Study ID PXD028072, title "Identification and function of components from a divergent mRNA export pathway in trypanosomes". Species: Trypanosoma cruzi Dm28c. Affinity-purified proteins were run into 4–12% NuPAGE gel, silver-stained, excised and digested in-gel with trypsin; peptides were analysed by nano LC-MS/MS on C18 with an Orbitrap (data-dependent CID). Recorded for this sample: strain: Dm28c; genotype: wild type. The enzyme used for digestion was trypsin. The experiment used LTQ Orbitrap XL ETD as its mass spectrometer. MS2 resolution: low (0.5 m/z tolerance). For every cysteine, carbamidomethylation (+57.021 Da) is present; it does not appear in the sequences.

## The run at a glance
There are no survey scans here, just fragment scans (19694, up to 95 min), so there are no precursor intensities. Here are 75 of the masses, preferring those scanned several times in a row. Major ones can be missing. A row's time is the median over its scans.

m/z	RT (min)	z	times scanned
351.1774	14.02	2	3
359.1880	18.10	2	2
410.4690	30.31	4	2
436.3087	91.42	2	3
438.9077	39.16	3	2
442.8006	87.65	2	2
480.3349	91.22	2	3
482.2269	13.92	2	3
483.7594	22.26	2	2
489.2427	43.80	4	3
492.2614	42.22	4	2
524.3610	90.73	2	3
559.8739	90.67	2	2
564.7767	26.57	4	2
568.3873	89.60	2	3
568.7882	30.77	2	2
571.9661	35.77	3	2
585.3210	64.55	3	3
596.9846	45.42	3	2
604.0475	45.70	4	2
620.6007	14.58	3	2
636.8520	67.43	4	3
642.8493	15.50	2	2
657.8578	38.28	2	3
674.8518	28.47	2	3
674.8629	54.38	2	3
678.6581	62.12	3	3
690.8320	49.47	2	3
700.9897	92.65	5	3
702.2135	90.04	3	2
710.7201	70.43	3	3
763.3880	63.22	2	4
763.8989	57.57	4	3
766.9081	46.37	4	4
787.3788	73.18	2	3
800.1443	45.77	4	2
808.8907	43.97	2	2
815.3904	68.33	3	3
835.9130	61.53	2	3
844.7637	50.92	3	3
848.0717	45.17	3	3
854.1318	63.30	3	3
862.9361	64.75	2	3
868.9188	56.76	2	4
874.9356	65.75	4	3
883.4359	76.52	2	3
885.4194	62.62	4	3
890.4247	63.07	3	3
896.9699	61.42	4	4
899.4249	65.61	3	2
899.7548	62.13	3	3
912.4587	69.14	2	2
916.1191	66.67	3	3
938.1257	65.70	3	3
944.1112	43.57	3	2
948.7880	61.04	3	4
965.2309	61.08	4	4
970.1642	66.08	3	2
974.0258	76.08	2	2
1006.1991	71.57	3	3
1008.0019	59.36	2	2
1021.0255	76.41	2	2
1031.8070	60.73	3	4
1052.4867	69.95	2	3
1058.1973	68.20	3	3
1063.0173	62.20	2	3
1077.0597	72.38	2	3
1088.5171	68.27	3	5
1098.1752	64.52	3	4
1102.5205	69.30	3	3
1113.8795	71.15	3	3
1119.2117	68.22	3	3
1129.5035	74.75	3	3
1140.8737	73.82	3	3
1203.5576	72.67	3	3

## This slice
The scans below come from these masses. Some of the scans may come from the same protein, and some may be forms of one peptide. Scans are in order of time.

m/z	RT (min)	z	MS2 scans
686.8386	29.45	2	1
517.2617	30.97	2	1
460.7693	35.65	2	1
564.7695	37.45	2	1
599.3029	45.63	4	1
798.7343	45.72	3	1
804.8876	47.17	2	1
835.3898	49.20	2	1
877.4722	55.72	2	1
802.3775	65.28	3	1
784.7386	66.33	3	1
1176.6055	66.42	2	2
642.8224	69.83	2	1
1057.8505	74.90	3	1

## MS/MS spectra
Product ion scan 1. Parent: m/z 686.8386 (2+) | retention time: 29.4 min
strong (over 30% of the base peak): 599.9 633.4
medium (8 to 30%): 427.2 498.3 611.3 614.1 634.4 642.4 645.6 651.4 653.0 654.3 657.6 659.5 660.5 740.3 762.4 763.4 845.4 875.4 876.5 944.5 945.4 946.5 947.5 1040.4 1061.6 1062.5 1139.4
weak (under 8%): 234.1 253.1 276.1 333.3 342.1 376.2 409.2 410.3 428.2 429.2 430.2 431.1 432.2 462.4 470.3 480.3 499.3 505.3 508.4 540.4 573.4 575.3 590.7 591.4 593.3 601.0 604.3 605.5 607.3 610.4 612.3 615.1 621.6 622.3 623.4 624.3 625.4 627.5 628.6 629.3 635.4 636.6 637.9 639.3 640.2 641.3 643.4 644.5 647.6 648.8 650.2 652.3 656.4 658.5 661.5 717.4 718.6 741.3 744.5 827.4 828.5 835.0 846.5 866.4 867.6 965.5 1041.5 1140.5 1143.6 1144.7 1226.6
What each peak is: 234.1 -> y2 | 333.3 -> y3 | 409.2 -> b4-H2O | 427.2 -> b4 | 428.2 -> b4 isotope | 498.3 -> b5 | 499.3 -> b5 isotope | 593.3 -> b6-H2O | 599.9 -> y11++ | 611.3 -> b6 | 612.3 -> b6 isotope | 633.4 -> y6 | 634.4 -> y6 isotope | 740.3 -> b7 | 741.3 -> b7 isotope | 762.4 -> y7 | 763.4 -> y7 isotope | 827.4 -> b8 | 828.5 -> b8 isotope | 875.4 -> y8 | 876.5 -> y8 isotope | 946.5 -> y9 | 947.5 -> y9 isotope | 1040.4 -> b10 | 1041.5 -> b10 isotope | 1061.6 -> y10 | 1062.5 -> y10 isotope | 1139.4 -> b11 | 1140.5 -> b11 isotope | 1226.6 -> b12
Suggested sequence: SSHDALESNVVSK
Estimated confidence: very strong, 99%
Could also be: none
Protein: BAR domain-containing protein (TCDM_13854, V5BG41)

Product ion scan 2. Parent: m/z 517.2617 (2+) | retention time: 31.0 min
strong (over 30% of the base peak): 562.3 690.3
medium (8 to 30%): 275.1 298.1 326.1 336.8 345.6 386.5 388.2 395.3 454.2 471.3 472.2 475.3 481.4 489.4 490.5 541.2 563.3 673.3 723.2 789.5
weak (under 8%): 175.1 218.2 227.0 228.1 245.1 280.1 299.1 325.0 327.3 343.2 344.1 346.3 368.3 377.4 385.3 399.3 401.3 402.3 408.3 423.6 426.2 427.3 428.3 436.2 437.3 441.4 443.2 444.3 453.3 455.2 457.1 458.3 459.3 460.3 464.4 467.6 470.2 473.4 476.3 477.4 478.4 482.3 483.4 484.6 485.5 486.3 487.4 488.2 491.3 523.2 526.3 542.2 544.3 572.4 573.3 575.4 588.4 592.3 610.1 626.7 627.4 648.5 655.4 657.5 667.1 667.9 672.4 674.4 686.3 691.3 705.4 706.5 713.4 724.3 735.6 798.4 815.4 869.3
What each peak is: 218.2 -> y2 | 245.1 -> b2 | 275.1 -> y3 | 326.1 -> b3-H2O | 336.8 -> y7-H2O++ | 345.6 -> y7++ | 388.2 -> y4 | 395.3 -> y8++ | 454.2 -> b4-H2O | 458.3 -> y5-NH3 | 472.2 -> b4 | 473.4 -> b4 isotope | 475.3 -> y5 | 476.3 -> y5 isotope | 541.2 -> b5-H2O | 544.3 -> y6-H2O | 562.3 -> y6 | 563.3 -> y6 isotope | 672.4 -> y7-H2O | 673.3 -> y7-NH3 | 674.4 -> y7-NH3 isotope | 690.3 -> y7 | 691.3 -> y7 isotope | 789.5 -> y8 | 798.4 -> b8-H2O
Suggested sequence: EDVQSSLGAK
Estimated confidence: very strong, 99%
Could also be: none
Protein: Carboxypeptidase (TCDM_09013, V5B6G6)

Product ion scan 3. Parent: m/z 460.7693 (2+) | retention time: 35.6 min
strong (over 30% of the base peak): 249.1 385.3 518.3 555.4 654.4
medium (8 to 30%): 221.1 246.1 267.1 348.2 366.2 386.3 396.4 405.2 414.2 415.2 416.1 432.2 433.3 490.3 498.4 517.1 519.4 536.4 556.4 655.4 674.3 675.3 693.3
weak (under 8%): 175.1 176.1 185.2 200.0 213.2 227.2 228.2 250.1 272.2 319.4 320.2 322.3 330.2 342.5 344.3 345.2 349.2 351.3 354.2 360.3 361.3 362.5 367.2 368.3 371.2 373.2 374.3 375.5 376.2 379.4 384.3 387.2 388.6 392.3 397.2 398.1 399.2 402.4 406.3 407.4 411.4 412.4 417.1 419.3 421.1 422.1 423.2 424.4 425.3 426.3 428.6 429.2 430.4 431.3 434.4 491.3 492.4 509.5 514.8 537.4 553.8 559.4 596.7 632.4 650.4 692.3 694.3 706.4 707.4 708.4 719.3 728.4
What each peak is: 175.1 -> y1 | 249.1 -> b2-H2O | 267.1 -> b2 | 348.2 -> b3-H2O | 366.2 -> b3 | 385.3 -> y3 | 386.3 -> y3 isotope | 396.4 -> y7++ | 405.2 -> b4-H2O | 406.3 -> b4-H2O isotope | 423.2 -> b4 | 498.4 -> y4 | 518.3 -> b5-H2O | 519.4 -> b5-H2O isotope | 536.4 -> b5 | 555.4 -> y5 | 556.4 -> y5 isotope | 654.4 -> y6 | 655.4 -> y6 isotope | 728.4 -> b7-H2O
Suggested sequence: EHVGLPIR
Estimated confidence: very strong, 99%
Could also be: none
Protein: Carboxypeptidase (TCDM_09013, V5B6G6)

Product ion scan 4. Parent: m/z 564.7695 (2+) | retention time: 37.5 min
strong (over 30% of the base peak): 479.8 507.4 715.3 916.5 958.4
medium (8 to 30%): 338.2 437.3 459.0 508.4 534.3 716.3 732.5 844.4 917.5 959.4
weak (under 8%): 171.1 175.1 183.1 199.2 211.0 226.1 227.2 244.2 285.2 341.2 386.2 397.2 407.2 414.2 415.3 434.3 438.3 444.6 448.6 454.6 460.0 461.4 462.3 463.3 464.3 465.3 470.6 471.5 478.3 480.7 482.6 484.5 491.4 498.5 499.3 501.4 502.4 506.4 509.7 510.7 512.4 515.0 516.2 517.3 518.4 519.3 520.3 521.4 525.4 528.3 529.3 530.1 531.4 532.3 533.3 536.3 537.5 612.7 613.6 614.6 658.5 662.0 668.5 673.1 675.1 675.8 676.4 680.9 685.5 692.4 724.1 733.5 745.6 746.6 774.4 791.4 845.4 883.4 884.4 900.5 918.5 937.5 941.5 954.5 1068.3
What each peak is: 171.1 -> b2 | 175.1 -> y1 | 285.2 -> b3 | 338.2 -> y2 | 397.2 -> b4-NH3 | 414.2 -> b4 | 415.3 -> b4 isotope | 437.3 -> y3 | 438.3 -> y3 isotope | 479.8 -> y7++ | 534.3 -> y4-H2O | 692.4 -> b6 | 715.3 -> y5 | 716.3 -> y5 isotope | 791.4 -> b7 | 844.4 -> y6 | 845.4 -> y6 isotope | 941.5 -> y7-NH3 | 954.5 -> b8 | 958.4 -> y7 | 959.4 -> y7 isotope
Suggested sequence: AVNEYDVYR
Estimated confidence: very strong, 99%
Could also be: none
Protein: BAR domain-containing protein (TCDM_13854, V5BG41)

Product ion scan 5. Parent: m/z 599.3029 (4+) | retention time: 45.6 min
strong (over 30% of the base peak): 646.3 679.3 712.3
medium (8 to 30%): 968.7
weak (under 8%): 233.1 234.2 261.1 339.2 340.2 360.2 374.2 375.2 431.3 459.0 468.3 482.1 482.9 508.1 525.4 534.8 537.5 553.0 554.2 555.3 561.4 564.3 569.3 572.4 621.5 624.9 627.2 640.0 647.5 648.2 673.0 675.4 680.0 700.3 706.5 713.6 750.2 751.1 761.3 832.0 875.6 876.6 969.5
What each peak is: 233.1 -> a2 | 360.2 -> b3 | 646.3 -> y18+++ or b12-H2O++ | 679.3 -> y19+++ | 712.3 -> y20+++ or b20+++ | 761.3 -> y21+++ | 832.0 -> y15++ | 875.6 -> y16++ | 968.7 -> y18++
Suggested sequence: LFVVGESYGGHYAPATAHYINK
Estimated confidence: very strong, 99%
Could also be: none
Protein: Carboxypeptidase (TCDM_09013, V5B6G6)

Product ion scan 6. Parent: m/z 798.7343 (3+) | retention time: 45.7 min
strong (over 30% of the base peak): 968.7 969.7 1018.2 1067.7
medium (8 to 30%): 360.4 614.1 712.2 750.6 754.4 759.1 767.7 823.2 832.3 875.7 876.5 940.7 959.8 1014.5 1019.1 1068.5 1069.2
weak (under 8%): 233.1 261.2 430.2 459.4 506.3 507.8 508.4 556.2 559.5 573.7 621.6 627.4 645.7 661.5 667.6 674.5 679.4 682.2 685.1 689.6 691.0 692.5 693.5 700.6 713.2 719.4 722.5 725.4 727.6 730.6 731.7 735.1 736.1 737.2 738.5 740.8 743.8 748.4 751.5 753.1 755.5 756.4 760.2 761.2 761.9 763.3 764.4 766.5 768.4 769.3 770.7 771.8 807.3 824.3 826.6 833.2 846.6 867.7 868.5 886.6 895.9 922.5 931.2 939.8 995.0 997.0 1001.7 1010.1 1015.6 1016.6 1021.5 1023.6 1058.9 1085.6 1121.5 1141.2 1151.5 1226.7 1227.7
Same neutral mass as scan 5, at another charge and at about the same time. Recurring here: that scan's b3, y15++, y16++ and y18++.
What each peak is: 360.4 -> b3 | 712.2 -> y20+++ or b20+++ | 750.6 -> y14++ | 823.2 -> y15-H2O++ | 832.3 -> y15++ | 875.7 -> y16++ | 959.8 -> y18-H2O++ | 968.7 -> y18++ | 1014.5 -> y9 | 1015.6 -> y9 isotope | 1018.2 -> y19++ | 1067.7 -> y20++ or b20++ | 1085.6 -> y10
Suggested sequence: LFVVGESYGGHYAPATAHYINK
Estimated confidence: very strong, 99%
Could also be: none
Protein: Carboxypeptidase (TCDM_09013, V5B6G6)

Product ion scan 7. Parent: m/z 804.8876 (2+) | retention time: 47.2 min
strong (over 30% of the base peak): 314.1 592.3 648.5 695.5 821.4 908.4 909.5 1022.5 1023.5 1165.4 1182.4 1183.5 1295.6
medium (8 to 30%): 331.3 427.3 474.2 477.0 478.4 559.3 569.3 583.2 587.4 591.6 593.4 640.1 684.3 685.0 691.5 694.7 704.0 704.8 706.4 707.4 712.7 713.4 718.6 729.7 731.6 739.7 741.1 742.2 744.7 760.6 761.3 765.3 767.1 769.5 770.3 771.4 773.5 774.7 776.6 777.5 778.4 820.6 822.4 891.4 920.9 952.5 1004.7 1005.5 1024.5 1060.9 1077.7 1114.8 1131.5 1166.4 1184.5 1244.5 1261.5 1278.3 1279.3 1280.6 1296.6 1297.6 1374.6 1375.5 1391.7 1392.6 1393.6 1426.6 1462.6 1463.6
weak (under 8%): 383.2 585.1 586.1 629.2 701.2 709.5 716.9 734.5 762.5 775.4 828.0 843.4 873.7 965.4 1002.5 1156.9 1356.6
What each peak is: 314.1 -> b3 | 331.3 -> y3 | 427.3 -> b4 | 478.4 -> y4 | 559.3 -> a5 | 569.3 -> b5-H2O | 587.4 -> b5 | 592.3 -> y5 | 593.4 -> y5 isotope | 648.5 -> y11++ | 684.3 -> b6-NH3 | 701.2 -> b6 | 706.4 -> y6 | 769.5 -> y13++ | 770.3 -> b7-H2O | 821.4 -> y7 | 822.4 -> y7 isotope | 891.4 -> y8-NH3 | 908.4 -> y8 | 909.5 -> y8 isotope | 1022.5 -> y9 | 1023.5 -> y9 isotope | 1131.5 -> b10 | 1182.4 -> y10 | 1183.5 -> y10 isotope | 1261.5 -> b11-NH3 | 1295.6 -> y11 | 1296.6 -> y11 isotope | 1374.6 -> b12-NH3 | 1391.7 -> b12 | 1392.6 -> b12 isotope | 1462.6 -> b13 | 1463.6 -> b13 isotope
Suggested sequence: AIEICNSDNNFIAK
Estimated confidence: very strong, 99%
Could also be: none
Protein: Carboxypeptidase (TCDM_09013, V5B6G6)

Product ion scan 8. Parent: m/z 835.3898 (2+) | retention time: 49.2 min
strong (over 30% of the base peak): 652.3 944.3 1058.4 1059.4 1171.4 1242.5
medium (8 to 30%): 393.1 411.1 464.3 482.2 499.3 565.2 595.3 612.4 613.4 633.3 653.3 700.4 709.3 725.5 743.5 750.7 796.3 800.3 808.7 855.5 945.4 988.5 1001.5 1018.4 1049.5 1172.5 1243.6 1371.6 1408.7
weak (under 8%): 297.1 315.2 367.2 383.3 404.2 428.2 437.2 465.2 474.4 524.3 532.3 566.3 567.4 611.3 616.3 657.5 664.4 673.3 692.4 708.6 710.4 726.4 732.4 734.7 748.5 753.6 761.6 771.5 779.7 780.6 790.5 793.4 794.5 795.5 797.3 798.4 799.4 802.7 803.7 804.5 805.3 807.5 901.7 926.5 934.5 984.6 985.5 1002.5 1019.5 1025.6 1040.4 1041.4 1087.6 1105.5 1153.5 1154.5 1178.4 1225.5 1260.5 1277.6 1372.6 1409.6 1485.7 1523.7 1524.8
What each peak is: 393.1 -> y3 | 411.1 -> b4-NH3 | 428.2 -> b4 | 464.3 -> y4 | 465.2 -> y4 isotope | 482.2 -> b5-NH3 | 499.3 -> b5 | 565.2 -> y5 | 566.3 -> y5 isotope | 595.3 -> b6-NH3 | 612.4 -> b6 | 652.3 -> y6 | 653.3 -> y6 isotope | 709.3 -> b7-NH3 | 710.4 -> b7-NH3 isotope | 743.5 -> y13++ | 800.3 -> y14++ | 855.5 -> b8 | 926.5 -> y8-H2O | 944.3 -> y8 | 945.4 -> y8 isotope | 1001.5 -> b9-NH3 | 1002.5 -> b9-NH3 isotope | 1018.4 -> b9 | 1019.5 -> b9 isotope | 1040.4 -> y9-H2O | 1041.4 -> y9-NH3 | 1058.4 -> y9 | 1059.4 -> y9 isotope | 1087.6 -> b10-H2O | 1105.5 -> b10 | 1153.5 -> y10-H2O | 1154.5 -> y10-NH3 | 1171.4 -> y10 | 1172.5 -> y10 isotope | 1225.5 -> y11-NH3 | 1242.5 -> y11 | 1243.6 -> y11 isotope | 1260.5 -> b12-NH3 | 1277.6 -> b12 | 1371.6 -> y12 | 1372.6 -> y12 isotope | 1408.7 -> b13 | 1409.6 -> b13 isotope | 1485.7 -> y13 | 1523.7 -> b14 | 1524.8 -> b14 isotope
Suggested sequence: ALNEALNEYSTAMDK
Estimated confidence: very strong, 99%
Could also be: none
Protein: BAR domain-containing protein (TCDM_13854, V5BG41)

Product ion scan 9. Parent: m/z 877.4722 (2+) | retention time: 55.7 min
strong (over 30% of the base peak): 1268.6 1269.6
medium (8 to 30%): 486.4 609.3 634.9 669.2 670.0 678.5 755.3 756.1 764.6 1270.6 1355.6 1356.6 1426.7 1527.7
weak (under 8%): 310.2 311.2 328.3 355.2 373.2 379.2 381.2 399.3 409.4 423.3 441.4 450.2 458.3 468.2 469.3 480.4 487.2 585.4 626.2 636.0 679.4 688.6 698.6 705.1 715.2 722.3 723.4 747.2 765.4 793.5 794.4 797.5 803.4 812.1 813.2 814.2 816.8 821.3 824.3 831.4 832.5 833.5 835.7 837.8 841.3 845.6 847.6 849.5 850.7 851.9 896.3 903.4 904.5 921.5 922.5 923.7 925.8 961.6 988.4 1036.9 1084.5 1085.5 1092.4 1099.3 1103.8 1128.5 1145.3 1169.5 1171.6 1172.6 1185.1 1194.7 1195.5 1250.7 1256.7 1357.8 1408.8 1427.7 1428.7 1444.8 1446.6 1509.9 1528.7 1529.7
What each peak is: 328.3 -> b3 | 381.2 -> b4-H2O | 399.3 -> b4 | 423.3 -> y3 | 458.3 -> a5 | 468.2 -> b5-H2O | 469.3 -> b5-H2O isotope | 480.4 -> y4 | 486.4 -> b5 | 487.2 -> b5 isotope | 609.3 -> y5 | 634.9 -> y11++ | 669.2 -> y12-H2O++ | 678.5 -> y12++ | 722.3 -> y6 | 723.4 -> y6 isotope | 755.3 -> y14-H2O++ | 764.6 -> y14++ | 793.5 -> y7 | 833.5 -> b8 | 903.4 -> y8-H2O | 904.5 -> y8-NH3 | 921.5 -> y8 | 961.6 -> b9 | 1084.5 -> y9 | 1085.5 -> y9 isotope | 1128.5 -> b11-NH3 | 1171.6 -> y10 | 1172.6 -> y10 isotope | 1250.7 -> y11-H2O | 1256.7 -> b12-H2O | 1268.6 -> y11 | 1269.6 -> y11 isotope | 1355.6 -> y12 | 1356.6 -> y12 isotope | 1426.7 -> y13 | 1444.8 -> b14 | 1527.7 -> y14 | 1528.7 -> y14 isotope
Suggested sequence: IITASPSYQALEGIYK
Estimated confidence: very strong, 99%
Could also be: none
Protein: Putative retrotransposon hot spot (RHS) protein (C3747_213g17, A0A2V2VXH5)

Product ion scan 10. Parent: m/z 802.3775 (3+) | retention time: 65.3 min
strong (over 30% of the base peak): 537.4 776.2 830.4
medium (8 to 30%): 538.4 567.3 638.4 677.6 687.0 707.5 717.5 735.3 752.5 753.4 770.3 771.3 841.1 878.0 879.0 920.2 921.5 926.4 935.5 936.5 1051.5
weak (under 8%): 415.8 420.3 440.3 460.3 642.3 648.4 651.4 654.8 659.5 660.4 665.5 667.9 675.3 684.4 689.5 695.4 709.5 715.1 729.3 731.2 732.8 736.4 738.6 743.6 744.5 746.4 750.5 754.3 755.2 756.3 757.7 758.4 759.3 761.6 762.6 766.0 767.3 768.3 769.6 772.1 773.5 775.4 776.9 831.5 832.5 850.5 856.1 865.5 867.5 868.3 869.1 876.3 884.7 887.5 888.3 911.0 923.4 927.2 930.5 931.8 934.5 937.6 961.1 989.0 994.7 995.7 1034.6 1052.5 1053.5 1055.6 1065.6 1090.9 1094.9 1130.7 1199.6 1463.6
What each peak is: 420.3 -> y3 | 567.3 -> y4 | 638.4 -> y5 | 677.6 -> b11++ | 735.3 -> b12++ or y6-NH3 | 752.5 -> y6 or b7-H2O | 865.5 -> y7 | 920.2 -> b16++ | 930.5 -> b8 | 936.5 -> y8 | 937.6 -> y8 isotope | 1051.5 -> y9 | 1052.5 -> y9 isotope
Suggested sequence: KPCIGTLCYNFDALNAFMNR
Estimated confidence: strong, 95%
Could also be: none
Protein: Carboxypeptidase (TCDM_09013, V5B6G6)

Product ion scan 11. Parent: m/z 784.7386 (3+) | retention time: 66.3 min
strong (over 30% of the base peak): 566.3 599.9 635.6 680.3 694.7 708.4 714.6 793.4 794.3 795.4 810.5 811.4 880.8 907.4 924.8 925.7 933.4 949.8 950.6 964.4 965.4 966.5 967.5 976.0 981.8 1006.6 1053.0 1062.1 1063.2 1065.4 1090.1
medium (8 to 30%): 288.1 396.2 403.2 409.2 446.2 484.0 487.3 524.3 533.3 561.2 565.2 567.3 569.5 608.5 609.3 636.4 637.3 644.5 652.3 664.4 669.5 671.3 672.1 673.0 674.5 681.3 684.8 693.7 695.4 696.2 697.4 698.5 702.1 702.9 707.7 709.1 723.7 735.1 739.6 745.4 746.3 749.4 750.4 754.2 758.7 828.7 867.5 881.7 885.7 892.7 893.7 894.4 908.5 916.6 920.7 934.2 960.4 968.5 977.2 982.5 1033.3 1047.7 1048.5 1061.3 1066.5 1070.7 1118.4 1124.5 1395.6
What each peak is: 288.1 -> y2 | 403.2 -> y3 | 487.3 -> b4 | 533.3 -> y9++ | 565.2 -> b10++ | 566.3 -> y4 | 567.3 -> y4 isotope | 599.9 -> b11-H2O++ | 609.3 -> b11++ | 644.5 -> b12++ | 680.3 -> y5 | 681.3 -> y5 isotope | 693.7 -> y12++ | 694.7 -> b13++ | 697.4 -> b6 | 793.4 -> b7-NH3 | 794.3 -> y6 | 795.4 -> y6 isotope | 810.5 -> b7 | 828.7 -> y15++ | 867.5 -> b8 | 907.4 -> y7 | 908.5 -> y7 isotope | 933.4 -> y17++ | 964.4 -> y8 | 966.5 -> b9 | 967.5 -> b9 isotope | 1048.5 -> y9-NH3 | 1065.4 -> y9 | 1066.5 -> y9 isotope | 1070.7 -> y19++
Suggested sequence: VLCNPIIGVYSATGLNNYDIR
Estimated confidence: very strong, 99%
Could also be: none
Protein: Carboxypeptidase (TCDM_09013, V5B6G6)

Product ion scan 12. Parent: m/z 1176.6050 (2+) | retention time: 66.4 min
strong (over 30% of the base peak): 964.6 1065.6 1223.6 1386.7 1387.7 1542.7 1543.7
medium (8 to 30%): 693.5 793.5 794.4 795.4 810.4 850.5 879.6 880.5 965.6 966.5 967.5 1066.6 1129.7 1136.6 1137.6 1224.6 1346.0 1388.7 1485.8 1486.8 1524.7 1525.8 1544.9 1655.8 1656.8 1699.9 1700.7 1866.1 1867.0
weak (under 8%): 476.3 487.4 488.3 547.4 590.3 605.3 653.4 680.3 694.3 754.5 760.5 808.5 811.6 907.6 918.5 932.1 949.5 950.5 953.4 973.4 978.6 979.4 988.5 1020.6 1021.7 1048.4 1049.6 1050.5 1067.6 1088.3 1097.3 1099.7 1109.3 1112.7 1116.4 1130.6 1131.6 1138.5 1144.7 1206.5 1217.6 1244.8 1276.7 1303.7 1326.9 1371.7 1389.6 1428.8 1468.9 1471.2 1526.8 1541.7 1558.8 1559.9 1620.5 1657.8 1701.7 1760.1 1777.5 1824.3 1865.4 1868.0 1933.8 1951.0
The same neutral mass as scan 11, at another charge and at about the same time. The peaks in common include scan 11's b7, b9, y6, y8 and y9.
What each peak is: 793.5 -> b7-NH3 | 794.4 -> y6 | 810.4 -> b7 | 811.6 -> b7 isotope | 850.5 -> b8-NH3 | 949.5 -> b9-NH3 | 964.6 -> y8 | 965.6 -> y8 isotope | 966.5 -> b9 | 967.5 -> b9 isotope | 1048.4 -> y9-NH3 | 1065.6 -> y9 | 1066.6 -> y9 isotope | 1112.7 -> b10-NH3 | 1129.7 -> b10 | 1130.6 -> b10 isotope | 1136.6 -> y10 | 1137.6 -> y10 isotope | 1206.5 -> y11-NH3 | 1223.6 -> y11 | 1224.6 -> y11 isotope | 1371.7 -> b13-NH3 | 1386.7 -> y12 | 1387.7 -> y12 isotope | 1428.8 -> b14-NH3 | 1485.8 -> y13 | 1486.8 -> y13 isotope | 1524.7 -> y14-H2O | 1542.7 -> y14 | 1543.7 -> y14 isotope | 1558.8 -> b15 | 1559.9 -> b15 isotope | 1655.8 -> y15 | 1656.8 -> y15 isotope | 1866.1 -> y17 | 1867.0 -> y17 isotope
Suggested sequence: VLCNPIIGVYSATGLNNYDIR
Estimated confidence: very strong, 99%
Could also be: none
Protein: Carboxypeptidase (TCDM_09013, V5B6G6)

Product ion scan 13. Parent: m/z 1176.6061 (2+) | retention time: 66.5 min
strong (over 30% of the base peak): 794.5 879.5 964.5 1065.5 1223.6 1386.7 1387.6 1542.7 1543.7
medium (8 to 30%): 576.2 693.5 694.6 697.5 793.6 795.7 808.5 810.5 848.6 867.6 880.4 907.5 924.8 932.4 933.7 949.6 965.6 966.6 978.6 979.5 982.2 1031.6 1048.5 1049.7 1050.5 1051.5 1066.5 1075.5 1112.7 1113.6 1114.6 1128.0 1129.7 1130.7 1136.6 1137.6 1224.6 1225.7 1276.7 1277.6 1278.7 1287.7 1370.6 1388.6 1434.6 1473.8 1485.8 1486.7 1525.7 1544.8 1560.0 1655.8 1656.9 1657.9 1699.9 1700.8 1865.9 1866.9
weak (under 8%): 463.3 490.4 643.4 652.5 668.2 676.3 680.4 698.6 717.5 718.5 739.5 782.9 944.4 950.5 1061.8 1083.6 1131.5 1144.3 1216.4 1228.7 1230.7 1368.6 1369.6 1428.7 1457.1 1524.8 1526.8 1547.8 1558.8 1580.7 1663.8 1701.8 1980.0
The same precursor as scan 12 and at about the same time. Shared peaks include that scan's y9, y10, y11, y12, y13, y14, y15 and y17.
What each peak is: 697.5 -> b6 | 698.6 -> b6 isotope | 793.6 -> b7-NH3 | 794.5 -> y6 | 795.7 -> y6 isotope | 810.5 -> b7 | 867.6 -> b8 | 907.5 -> y7 | 933.7 -> y17++ | 949.6 -> b9-NH3 | 950.5 -> b9-NH3 isotope | 964.5 -> y8 | 965.6 -> y8 isotope | 1048.5 -> y9-NH3 | 1065.5 -> y9 | 1066.5 -> y9 isotope | 1112.7 -> b10-NH3 | 1129.7 -> b10 | 1136.6 -> y10 | 1137.6 -> y10 isotope | 1223.6 -> y11 | 1224.6 -> y11 isotope | 1287.7 -> b12 | 1368.6 -> y12-H2O | 1369.6 -> y12-NH3 | 1370.6 -> b13-H2O | 1386.7 -> y12 | 1387.6 -> y12 isotope | 1428.7 -> b14-NH3 | 1485.8 -> y13 | 1486.7 -> y13 isotope | 1524.8 -> y14-H2O | 1525.7 -> y14-NH3 | 1526.8 -> y14-NH3 isotope | 1542.7 -> y14 | 1543.7 -> y14 isotope | 1558.8 -> b15 | 1655.8 -> y15 | 1656.9 -> y15 isotope | 1865.9 -> y17 | 1866.9 -> y17 isotope | 1980.0 -> y18
Suggested sequence: VLCNPIIGVYSATGLNNYDIR
Estimated confidence: very strong, 99%
Could also be: none
Protein: Carboxypeptidase (TCDM_09013, V5B6G6)

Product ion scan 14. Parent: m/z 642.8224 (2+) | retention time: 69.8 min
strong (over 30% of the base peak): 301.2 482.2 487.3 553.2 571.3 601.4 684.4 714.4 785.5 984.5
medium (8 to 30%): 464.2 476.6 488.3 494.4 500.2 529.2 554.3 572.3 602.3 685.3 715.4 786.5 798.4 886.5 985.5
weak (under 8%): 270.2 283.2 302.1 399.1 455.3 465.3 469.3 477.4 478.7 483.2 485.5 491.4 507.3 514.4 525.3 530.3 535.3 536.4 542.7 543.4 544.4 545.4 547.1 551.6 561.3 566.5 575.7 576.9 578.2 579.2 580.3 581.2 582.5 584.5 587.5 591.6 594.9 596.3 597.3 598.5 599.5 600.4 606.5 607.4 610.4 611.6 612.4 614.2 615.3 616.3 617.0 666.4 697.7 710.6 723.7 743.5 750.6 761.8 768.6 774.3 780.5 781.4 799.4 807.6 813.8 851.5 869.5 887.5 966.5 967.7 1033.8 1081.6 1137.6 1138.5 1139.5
What each peak is: 270.2 -> a2 | 283.2 -> y3-H2O | 301.2 -> y3 | 399.1 -> b3 | 469.3 -> y4-H2O | 482.2 -> b4-H2O | 487.3 -> y4 | 488.3 -> y4 isotope | 494.4 -> y9++ | 500.2 -> b4 | 553.2 -> b5-H2O | 571.3 -> b5 | 572.3 -> b5 isotope | 601.4 -> y5 | 602.3 -> y5 isotope | 666.4 -> b6-H2O | 684.4 -> b6 | 685.3 -> b6 isotope | 714.4 -> y6 | 715.4 -> y6 isotope | 780.5 -> b7-H2O | 781.4 -> b7-NH3 | 785.5 -> y7 | 786.5 -> y7 isotope | 798.4 -> b7 | 799.4 -> b7 isotope | 869.5 -> y8-NH3 | 886.5 -> y8 | 887.5 -> y8 isotope | 966.5 -> b8-H2O | 984.5 -> b8 | 985.5 -> b8 isotope | 1081.6 -> b9 | 1138.5 -> b10 | 1139.5 -> b10 isotope
Suggested sequence: [Gln->pyro-Glu]-QWTTALNWPGK
Estimated confidence: very strong, 99%
Could also be: none
Protein: Carboxypeptidase (TCDM_09013, V5B6G6)

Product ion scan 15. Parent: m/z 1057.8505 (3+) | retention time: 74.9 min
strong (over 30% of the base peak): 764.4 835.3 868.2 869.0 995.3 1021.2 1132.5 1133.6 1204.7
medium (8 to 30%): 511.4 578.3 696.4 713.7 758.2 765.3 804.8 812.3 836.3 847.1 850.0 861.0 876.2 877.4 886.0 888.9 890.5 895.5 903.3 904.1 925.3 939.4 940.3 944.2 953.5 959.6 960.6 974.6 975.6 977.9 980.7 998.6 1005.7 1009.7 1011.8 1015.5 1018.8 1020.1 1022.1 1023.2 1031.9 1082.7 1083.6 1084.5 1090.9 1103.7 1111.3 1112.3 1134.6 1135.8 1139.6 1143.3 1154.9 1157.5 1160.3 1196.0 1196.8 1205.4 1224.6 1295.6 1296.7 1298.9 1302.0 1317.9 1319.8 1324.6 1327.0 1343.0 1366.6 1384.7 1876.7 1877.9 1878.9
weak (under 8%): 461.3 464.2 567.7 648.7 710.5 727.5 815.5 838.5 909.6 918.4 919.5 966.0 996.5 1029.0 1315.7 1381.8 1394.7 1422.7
What each peak is: 578.3 -> y4 | 648.7 -> y10++ | 696.4 -> b8 | 764.4 -> y5 | 765.3 -> y5 isotope | 835.3 -> y6 | 836.3 -> y6 isotope | 838.5 -> a10 | 868.2 -> b17++ | 903.3 -> b18++ | 1082.7 -> b12 | 1132.5 -> y9 | 1133.6 -> y9 isotope | 1160.3 -> b23-H2O++ | 1204.7 -> b24++ | 1295.6 -> y10 or y22++ | 1324.6 -> y23++ or b14-H2O | 1366.6 -> y11
Suggested sequence: LAGLAVGNGLTDPYTQYAAYPSLAWGWCR
Estimated confidence: strong, 90%
Could also be: none
Protein: Carboxypeptidase (TCDM_09013, V5B6G6)

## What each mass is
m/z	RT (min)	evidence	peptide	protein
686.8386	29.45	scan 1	SSHDALESNVVSK	BAR domain-containing protein (V5BG41)
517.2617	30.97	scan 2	EDVQSSLGAK	Carboxypeptidase (V5B6G6)
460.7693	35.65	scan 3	EHVGLPIR	Carboxypeptidase (V5B6G6)
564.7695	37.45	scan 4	AVNEYDVYR	BAR domain-containing protein (V5BG41)
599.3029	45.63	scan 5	LFVVGESYGGHYAPATAHYINK	Carboxypeptidase (V5B6G6)
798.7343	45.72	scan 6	LFVVGESYGGHYAPATAHYINK	Carboxypeptidase (V5B6G6)
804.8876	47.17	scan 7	AIEICNSDNNFIAK	Carboxypeptidase (V5B6G6)
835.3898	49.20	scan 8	ALNEALNEYSTAMDK	BAR domain-containing protein (V5BG41)
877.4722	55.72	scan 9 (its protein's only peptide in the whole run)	IITASPSYQALEGIYK	Putative retrotransposon hot spot (RHS) protein (A0A2V2VXH5) (rests on one peptide)
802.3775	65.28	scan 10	KPCIGTLCYNFDALNAFMNR	Carboxypeptidase (V5B6G6)
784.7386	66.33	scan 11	VLCNPIIGVYSATGLNNYDIR	Carboxypeptidase (V5B6G6)
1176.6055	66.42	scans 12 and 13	VLCNPIIGVYSATGLNNYDIR	Carboxypeptidase (V5B6G6)
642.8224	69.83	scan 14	[Gln->pyro-Glu]-QWTTALNWPGK	Carboxypeptidase (V5B6G6)
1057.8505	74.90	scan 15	LAGLAVGNGLTDPYTQYAAYPSLAWGWCR	Carboxypeptidase (V5B6G6)

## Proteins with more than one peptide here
- Scans 1, 4 and 8: 3 peptides of BAR domain-containing protein (TCDM_13854, V5BG41). These scans cover residues 33-47, 133-141 and 187-199 of its 234 residues.
- Scans 2, 3, 5, 6, 7, 10, 11, 12, 13, 14 and 15: 8 peptides of Carboxypeptidase (TCDM_09013, V5B6G6). These scans cover residues 176-197, 201-237, 263-276, 284-334 and 389-399 of its 466 residues.